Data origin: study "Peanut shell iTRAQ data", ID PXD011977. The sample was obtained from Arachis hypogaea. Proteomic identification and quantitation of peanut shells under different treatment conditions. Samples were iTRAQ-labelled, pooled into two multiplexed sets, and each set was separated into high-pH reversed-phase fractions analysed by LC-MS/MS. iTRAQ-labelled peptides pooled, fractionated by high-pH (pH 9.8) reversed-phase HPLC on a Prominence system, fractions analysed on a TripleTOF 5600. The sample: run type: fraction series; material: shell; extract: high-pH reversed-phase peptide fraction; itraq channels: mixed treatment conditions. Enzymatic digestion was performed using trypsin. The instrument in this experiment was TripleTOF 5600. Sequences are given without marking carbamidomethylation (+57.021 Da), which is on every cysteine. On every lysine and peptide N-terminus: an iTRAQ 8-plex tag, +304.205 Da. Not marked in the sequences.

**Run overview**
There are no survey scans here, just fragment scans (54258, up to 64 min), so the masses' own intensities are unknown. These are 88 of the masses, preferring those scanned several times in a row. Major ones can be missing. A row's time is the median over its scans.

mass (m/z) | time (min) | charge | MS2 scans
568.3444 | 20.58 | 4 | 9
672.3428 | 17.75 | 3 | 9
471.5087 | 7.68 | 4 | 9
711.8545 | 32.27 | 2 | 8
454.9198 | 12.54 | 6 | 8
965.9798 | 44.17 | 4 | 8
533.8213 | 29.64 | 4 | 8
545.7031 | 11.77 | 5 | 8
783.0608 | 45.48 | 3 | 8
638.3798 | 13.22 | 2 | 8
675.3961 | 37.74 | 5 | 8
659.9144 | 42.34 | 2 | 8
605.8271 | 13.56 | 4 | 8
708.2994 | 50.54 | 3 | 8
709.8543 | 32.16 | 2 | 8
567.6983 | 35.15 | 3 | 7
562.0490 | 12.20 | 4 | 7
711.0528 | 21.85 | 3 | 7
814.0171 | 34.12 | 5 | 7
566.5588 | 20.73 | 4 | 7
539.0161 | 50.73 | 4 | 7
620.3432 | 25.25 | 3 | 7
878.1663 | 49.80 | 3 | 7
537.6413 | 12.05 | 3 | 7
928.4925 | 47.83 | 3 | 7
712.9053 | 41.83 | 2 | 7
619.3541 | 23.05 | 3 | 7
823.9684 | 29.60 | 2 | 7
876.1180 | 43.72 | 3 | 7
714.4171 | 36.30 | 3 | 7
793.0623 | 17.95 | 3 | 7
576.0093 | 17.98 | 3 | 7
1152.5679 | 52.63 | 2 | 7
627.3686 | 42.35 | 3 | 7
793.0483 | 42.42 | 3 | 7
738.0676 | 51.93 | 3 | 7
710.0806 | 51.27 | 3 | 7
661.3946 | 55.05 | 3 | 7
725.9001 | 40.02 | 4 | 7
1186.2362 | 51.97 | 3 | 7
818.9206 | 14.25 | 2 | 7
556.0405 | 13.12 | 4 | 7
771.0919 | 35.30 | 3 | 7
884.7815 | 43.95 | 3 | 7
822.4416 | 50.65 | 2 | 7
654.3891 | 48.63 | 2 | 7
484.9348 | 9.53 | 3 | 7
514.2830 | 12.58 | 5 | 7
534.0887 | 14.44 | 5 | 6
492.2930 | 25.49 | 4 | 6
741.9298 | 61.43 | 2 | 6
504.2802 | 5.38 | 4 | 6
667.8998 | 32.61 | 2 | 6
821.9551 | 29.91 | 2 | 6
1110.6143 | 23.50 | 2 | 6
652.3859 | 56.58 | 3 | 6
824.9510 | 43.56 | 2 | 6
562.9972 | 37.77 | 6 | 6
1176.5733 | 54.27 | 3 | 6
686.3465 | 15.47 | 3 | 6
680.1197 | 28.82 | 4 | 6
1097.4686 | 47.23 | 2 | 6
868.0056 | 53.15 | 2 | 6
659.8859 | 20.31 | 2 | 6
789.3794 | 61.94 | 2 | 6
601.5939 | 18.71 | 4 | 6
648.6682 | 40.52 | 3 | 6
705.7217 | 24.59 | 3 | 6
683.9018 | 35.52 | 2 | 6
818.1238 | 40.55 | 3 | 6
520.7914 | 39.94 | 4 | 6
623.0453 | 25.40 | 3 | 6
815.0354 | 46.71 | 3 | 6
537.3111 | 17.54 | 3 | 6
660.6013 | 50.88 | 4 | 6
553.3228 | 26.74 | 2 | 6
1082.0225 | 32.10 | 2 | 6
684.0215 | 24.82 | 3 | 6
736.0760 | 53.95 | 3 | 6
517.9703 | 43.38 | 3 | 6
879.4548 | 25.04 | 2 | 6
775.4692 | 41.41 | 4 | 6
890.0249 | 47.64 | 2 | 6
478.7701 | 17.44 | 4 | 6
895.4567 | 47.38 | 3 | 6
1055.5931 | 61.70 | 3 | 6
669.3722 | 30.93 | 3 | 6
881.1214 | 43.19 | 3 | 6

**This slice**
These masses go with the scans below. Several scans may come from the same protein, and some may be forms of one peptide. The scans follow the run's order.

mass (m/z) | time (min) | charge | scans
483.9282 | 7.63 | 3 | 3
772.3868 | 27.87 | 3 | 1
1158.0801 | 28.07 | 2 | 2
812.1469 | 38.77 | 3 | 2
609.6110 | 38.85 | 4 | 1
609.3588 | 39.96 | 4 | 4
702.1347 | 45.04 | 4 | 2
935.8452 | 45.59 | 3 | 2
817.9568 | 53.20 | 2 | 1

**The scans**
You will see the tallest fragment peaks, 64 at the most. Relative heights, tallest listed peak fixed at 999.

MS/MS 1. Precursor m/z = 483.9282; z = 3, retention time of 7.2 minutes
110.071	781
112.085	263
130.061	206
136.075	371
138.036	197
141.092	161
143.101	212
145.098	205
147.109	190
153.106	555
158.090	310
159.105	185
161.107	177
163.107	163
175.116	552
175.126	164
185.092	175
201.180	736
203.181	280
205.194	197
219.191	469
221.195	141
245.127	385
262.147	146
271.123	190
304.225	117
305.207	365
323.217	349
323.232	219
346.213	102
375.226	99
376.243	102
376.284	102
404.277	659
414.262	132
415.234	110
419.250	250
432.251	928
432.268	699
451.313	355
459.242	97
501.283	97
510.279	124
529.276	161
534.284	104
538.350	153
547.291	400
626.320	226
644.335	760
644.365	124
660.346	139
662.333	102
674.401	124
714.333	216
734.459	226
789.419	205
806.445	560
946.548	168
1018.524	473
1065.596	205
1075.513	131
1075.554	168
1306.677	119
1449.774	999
Leading candidate: VMRDPN[Deamidated]GISR
P(correct): 99%
Source protein: Polyadenylate-binding protein (Ahy_A06g030930, A0A445CXW8)
Peaks accounted for: prec (1449.774), y4 (432.251), y6 (644.335), b1 (404.277), b4 (806.445), y1 (175.116), b6 (1018.524), y5 (547.291), y2-NH3 (245.127), y1-NH3 (158.090), immonium R-NH3 (112.085), y6-H2O (626.320), b4-NH3 (789.419), b7 (1075.554), y5-H2O (529.276), y2 (262.147), b3-NH3 (674.401), y4-NH3 (415.234), b3(2+) (346.213), a1 (376.284), y3 (375.226)

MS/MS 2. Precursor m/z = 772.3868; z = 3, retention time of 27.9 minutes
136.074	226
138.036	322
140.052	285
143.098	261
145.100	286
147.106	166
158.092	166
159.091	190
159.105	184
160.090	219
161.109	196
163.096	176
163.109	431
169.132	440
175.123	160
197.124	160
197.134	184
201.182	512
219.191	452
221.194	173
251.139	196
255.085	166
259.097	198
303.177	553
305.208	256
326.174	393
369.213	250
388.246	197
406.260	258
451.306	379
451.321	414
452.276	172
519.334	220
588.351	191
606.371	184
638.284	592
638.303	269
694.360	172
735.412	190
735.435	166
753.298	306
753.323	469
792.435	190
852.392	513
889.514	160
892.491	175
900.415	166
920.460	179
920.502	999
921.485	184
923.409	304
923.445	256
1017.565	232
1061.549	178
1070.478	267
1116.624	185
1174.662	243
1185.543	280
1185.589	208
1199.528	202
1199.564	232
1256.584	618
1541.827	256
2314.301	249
Leading candidate: TLSEGQPVEFAVDYGDAGR
P(correct): 99%
Source protein: Uncharacterized protein (Ahy_A08g038295, A0A445BT49)
Peaks accounted for: b6 (920.502), y6 (638.284), y3 (303.177), y8 (852.392), y7 (753.323), y9 (923.409), y10 (1070.478), b1 (406.260), b7 (1017.565), immonium Y (136.074), y11 (1199.528), b4 (735.412), b5 (792.435), b8 (1116.624), b3 (606.371), y1-NH3 (158.092)

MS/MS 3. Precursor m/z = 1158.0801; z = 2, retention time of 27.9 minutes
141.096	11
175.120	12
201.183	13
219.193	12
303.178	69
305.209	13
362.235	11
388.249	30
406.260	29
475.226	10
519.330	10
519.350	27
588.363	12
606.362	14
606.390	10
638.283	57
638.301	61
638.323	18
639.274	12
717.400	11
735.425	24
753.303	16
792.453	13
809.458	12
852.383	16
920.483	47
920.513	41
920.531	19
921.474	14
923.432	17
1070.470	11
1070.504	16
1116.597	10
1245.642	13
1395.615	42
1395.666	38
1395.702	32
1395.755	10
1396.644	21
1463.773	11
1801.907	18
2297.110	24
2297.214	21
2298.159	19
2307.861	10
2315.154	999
The same neutral mass as scan 2, in a different charge state and at about the same time. Recurring here: scan 2's b1, b4, b5, b6, y3, y6 and y8.
Leading candidate: TLSEGQPVEFAVDYGDAGR
P(correct): 99%
Source protein: Uncharacterized protein (Ahy_A08g038295, A0A445BT49)
Peaks accounted for: prec (2315.154), y3 (303.178), y6 (638.283), b6 (920.513), y13 (1395.666), b1 (406.260), b2 (519.350), b4 (735.425), y9 (923.432), y10 (1070.504), y7 (753.303), y8 (852.383), b9 (1245.642), b5 (792.453), b3-H2O (588.363), y1 (175.120), b11 (1463.773), b4-H2O (717.400), y5 (475.226)

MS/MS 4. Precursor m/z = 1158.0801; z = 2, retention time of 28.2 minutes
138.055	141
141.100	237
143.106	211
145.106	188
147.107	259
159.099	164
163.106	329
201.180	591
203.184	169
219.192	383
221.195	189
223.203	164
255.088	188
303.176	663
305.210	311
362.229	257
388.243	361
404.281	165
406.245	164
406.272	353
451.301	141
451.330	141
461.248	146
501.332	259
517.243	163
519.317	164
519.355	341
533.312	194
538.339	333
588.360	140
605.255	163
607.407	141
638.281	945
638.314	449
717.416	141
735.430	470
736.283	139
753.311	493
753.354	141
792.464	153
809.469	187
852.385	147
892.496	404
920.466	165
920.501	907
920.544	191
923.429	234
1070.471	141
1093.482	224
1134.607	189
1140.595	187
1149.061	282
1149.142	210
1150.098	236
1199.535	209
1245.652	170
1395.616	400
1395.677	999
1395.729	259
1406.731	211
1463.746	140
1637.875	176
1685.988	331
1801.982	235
Same precursor as scan 3 and at about the same time. The peaks in common include that scan's b9, b11, y3, y6, y7, y8, y9 and y13.
Leading candidate: TLSEGQPVEFAVDYGDAGR
P(correct): 99%
Source protein: Uncharacterized protein (Ahy_A08g038295, A0A445BT49)
Peaks accounted for: y13 (1395.677), y6 (638.281), b6 (920.501), y3 (303.176), y7 (753.311), b4 (735.430), a6 (892.496), cleaved tag (305.210), prec-H2O(2+) (1149.061), b2-H2O (501.332), y9 (923.429), y11 (1199.535), b9 (1245.652), y8 (852.385), y10 (1070.471), b4-H2O (717.416), y14-H2O(2+) (753.354), b3-H2O (588.360), b11 (1463.746), y7-NH3 (736.283)

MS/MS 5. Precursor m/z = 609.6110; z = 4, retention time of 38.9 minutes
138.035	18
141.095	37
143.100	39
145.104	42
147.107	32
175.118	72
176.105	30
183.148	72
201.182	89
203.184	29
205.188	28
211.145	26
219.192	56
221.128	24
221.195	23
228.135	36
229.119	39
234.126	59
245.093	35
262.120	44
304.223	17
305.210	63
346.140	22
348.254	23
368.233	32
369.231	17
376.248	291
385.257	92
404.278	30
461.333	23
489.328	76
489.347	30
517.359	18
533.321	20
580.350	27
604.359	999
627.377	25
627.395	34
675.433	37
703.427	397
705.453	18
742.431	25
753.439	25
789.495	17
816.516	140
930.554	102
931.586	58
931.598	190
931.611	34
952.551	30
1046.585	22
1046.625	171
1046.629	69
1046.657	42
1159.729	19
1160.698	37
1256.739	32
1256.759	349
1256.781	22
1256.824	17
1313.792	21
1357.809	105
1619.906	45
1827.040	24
Leading candidate: AIDVLNFTPLN[Deamidated]NKPIR picked at isotope +1
P(correct): 75%
Source protein: Polyadenylate-binding protein (Ahy_A06g030930, A0A445CXW8), if the peptide is right
Peaks accounted for: b3 (604.359), b4 (703.427), y8 (1256.759), b1 (376.248), y5 (931.598), y6 (1046.625), b5 (816.516), y9 (1357.809), b6 (930.554), y3 (385.257), b2 (489.328), int(PL-CO) (183.148), y1 (175.118), cleaved tag (305.210), int(NF) (262.120), int(ID) (229.119), a4 (675.433), int(LN) (228.135), int(PL) (211.145), a1 (348.254), a2 (461.333)

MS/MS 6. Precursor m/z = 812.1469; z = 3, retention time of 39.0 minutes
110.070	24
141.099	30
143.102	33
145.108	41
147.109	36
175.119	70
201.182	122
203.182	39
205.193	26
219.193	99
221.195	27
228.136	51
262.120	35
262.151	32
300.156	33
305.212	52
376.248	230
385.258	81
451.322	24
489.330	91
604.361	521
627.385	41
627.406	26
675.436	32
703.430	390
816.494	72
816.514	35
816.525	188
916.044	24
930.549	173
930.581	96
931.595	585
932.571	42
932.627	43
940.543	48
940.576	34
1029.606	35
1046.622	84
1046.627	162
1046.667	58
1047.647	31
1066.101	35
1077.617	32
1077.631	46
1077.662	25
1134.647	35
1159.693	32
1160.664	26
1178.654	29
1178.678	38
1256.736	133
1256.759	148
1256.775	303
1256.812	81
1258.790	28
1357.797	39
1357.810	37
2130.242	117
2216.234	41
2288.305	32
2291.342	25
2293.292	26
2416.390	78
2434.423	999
Leading candidate: AIDVLNFTPLN[Deamidated]NKPIR
P(correct): 45%
Not ruled out: ALDVLNFTPLN[Deamidated]NKPIR - 45%
Source protein: Polyadenylate-binding protein (Ahy_A06g030930, A0A445CXW8)
Fragments explained for the first candidate: prec (2434.423), y5 (931.595), b3 (604.361), b4 (703.430), b1 (376.248), b6 (930.549), y6 (1046.627), y8 (1256.759), b14-NH3 (2130.242), b2 (489.330), y3 (385.258), y1 (175.119), cleaved tag (305.212), int(LN) (228.136), b7 (1077.631), b8 (1178.678), y9 (1357.810), int(NF) (262.120), b5 (816.514), y6-NH3 (1029.606), a4 (675.436), y7 (1159.693), b8-H2O (1160.664), y13(2+) (916.044)

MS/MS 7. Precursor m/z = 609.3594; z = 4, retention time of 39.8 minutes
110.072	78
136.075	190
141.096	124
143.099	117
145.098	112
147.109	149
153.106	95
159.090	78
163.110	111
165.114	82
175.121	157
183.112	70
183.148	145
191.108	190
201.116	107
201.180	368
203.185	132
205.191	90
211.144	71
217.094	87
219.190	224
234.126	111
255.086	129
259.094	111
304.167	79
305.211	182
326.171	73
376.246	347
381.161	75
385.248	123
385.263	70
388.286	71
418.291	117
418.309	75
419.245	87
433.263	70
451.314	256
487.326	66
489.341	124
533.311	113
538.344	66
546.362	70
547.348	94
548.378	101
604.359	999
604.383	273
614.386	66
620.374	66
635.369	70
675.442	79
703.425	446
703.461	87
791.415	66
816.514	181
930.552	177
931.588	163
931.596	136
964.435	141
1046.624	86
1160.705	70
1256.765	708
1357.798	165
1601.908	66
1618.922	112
Leading candidate: AIDVLNFTPLN[Deamidated]NKPIR
P(correct): 50%
Not ruled out: ALDVLNFTPLN[Deamidated]NKPIR - 50%
Source protein: Polyadenylate-binding protein (Ahy_A06g030930, A0A445CXW8)
Fragments explained for the first candidate: b3 (604.359), y8 (1256.765), b4 (703.425), b1 (376.246), cleaved tag (305.211), b5 (816.514), b6 (930.552), y9 (1357.798), y1 (175.121), int(PL-CO) (183.148), y5 (931.596), b2 (489.341), y11 (1618.922), int(NK) (547.348), y6 (1046.624), int(PLN[Deamidated]) (326.171), int(PL) (211.144), y3 (385.263), y8-NH3(2+) (620.374), y11-NH3 (1601.908)

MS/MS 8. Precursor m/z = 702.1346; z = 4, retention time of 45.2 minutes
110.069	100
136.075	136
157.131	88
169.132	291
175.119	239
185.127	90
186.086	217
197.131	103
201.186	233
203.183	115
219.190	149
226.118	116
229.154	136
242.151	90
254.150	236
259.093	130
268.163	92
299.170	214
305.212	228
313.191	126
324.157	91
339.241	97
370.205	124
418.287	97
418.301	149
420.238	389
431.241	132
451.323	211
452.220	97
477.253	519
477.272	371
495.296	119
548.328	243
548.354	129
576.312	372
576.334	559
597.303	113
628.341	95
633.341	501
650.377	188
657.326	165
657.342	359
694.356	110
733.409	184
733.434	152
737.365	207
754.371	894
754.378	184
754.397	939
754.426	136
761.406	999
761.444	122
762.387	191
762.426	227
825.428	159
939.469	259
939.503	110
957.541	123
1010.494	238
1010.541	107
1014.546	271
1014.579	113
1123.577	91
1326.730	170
Leading candidate: DGVGQPVGIQALATALANAPPEQQR
P(correct): 99%
Source protein: Polyadenylate-binding protein (Ahy_A06g030930, A0A445CXW8)
Peaks accounted for: b5 (761.406), b3 (576.334), b2 (477.253), b4 (633.341), b1 (420.238), b8 (1014.546), y8 (939.469), a3 (548.328), y1 (175.119), y9 (1010.494), int(PVG) (254.150), cleaved tag (305.212), int(GIQ) (299.170), y6-NH3 (737.365), a5 (733.409), y6 (754.378), b11 (1326.730), y5 (657.326), y7 (825.428), y3 (431.241), int(GIQA) (370.205), b7 (957.541), b7-H2O (939.503), y10 (1123.577), int(PPE) (324.157)

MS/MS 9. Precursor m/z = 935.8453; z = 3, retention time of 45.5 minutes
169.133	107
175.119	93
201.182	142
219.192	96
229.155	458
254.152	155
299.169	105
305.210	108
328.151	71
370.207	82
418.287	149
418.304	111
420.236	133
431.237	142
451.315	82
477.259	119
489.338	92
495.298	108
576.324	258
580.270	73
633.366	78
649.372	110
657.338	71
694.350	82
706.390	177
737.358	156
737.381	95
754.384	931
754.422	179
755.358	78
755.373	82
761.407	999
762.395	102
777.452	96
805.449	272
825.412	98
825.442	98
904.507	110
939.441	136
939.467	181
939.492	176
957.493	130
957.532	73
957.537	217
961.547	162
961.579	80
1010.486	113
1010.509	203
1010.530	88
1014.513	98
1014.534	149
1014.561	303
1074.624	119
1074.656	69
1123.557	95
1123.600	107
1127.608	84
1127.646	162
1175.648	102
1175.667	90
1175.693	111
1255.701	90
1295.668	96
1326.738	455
Same neutral mass as scan 8, in a different charge state and at about the same time. The peaks in common include that scan's y1, y3, y5, y6, y7, y8, y9 and y10.
Leading candidate: DGVGQPVGIQALATALANAPPEQQR
P(correct): 99%
Source protein: Polyadenylate-binding protein (Ahy_A06g030930, A0A445CXW8)
Peaks accounted for: b5 (761.407), y6 (754.384), b11 (1326.738), b8 (1014.561), b3 (576.324), y9 (1010.509), y8 (939.467), b9 (1127.646), y6-NH3 (737.358), int(PVG) (254.152), y20-NH3(2+) (1014.534), y3 (431.237), b1 (420.236), b2 (477.259), y10 (1123.600), int(GIQ) (299.169), y7 (825.412), y12 (1295.668), y1 (175.119), b10 (1255.701), int(GIQA) (370.207), int(PPEQQ) (580.270), b7 (957.532), y5 (657.338)

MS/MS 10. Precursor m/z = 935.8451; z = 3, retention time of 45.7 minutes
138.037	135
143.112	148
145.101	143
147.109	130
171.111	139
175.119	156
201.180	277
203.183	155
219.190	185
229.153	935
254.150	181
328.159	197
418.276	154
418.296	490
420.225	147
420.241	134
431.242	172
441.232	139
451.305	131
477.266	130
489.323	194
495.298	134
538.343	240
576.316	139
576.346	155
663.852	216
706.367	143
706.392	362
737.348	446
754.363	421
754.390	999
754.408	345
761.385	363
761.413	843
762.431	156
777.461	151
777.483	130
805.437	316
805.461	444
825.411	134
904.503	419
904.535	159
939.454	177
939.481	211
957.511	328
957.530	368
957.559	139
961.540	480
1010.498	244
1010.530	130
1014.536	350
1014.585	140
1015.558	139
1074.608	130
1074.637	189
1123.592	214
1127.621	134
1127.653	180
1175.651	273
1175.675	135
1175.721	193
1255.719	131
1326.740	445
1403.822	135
The same precursor as scan 9 and at about the same time. The peaks in common include that scan's b11, y1, y3, y6, y7, y8, y9 and y10.
Leading candidate: DGVGQPVGIQALATALANAPPEQQR
P(correct): 99%
Source protein: Polyadenylate-binding protein (Ahy_A06g030930, A0A445CXW8)
Peaks accounted for: y6 (754.390), b5 (761.413), y6-NH3 (737.348), b11 (1326.740), b7 (957.530), b8 (1014.536), y9 (1010.498), y10 (1123.592), int(PVG) (254.150), y8 (939.454), y3 (431.242), y1 (175.119), y7 (825.411), b1 (420.241), b9 (1127.621), b10 (1255.719), b2 (477.266)

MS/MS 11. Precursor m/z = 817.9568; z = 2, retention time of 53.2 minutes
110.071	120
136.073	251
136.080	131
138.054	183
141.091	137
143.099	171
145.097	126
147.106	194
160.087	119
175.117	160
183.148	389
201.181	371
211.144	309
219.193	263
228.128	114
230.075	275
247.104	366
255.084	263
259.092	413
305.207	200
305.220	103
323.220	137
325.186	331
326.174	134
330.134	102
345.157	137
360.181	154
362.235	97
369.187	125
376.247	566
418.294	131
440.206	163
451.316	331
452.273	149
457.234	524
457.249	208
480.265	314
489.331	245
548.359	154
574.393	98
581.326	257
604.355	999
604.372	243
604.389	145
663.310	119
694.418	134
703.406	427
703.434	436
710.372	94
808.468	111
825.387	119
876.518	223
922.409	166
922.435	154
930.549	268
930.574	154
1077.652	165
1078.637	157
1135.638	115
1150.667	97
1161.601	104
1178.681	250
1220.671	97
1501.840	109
Leading candidate: AIDVLNFTPLNN
P(correct): 50%
Not ruled out: ALDVLNFTPLNN - 50%
Source protein: Polyadenylate-binding protein (Ahy_A06g030930, A0A445CXW8)
Fragments explained for the first candidate: b3 (604.355), b1 (376.247), y4 (457.234), b4 (703.434), y2 (247.104), int(PLN) (325.186), y2-NH3 (230.075), b6 (930.549), b8 (1178.681), b2 (489.331), y4-NH3 (440.206), y3 (360.181), a8 (1150.667)

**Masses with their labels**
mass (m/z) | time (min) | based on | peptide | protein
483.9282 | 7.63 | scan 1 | VMRDPN[Deamidated]GISR | Polyadenylate-binding protein (A0A445CXW8)
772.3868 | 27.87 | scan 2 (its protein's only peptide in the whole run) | TLSEGQPVEFAVDYGDAGR | Uncharacterized protein (A0A445BT49) (rests on one peptide)
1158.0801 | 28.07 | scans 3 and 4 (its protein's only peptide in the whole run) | TLSEGQPVEFAVDYGDAGR | Uncharacterized protein (A0A445BT49) (rests on one peptide)
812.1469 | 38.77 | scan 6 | AIDVLNFTPLN[Deamidated]NKPIR (I or L uncertain) | Polyadenylate-binding protein (A0A445CXW8)
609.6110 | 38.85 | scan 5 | AIDVLNFTPLN[Deamidated]NKPIR picked at isotope +1 (uncertain) | Polyadenylate-binding protein (A0A445CXW8), if the peptide is right
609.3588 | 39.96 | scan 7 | AIDVLNFTPLN[Deamidated]NKPIR (I or L uncertain) | Polyadenylate-binding protein (A0A445CXW8)
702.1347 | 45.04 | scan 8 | DGVGQPVGIQALATALANAPPEQQR | Polyadenylate-binding protein (A0A445CXW8)
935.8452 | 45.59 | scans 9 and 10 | DGVGQPVGIQALATALANAPPEQQR | Polyadenylate-binding protein (A0A445CXW8)
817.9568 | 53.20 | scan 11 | AIDVLNFTPLNN (I or L uncertain) | Polyadenylate-binding protein (A0A445CXW8)

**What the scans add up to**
- Scans 1, 6, 7, 8, 9, 10 and 11: 4 peptides of Polyadenylate-binding protein (Ahy_A06g030930, A0A445CXW8). These scans cover residues 99-114, 355-364 and 555-579 of its 659 residues. Scan 5 may belong here too.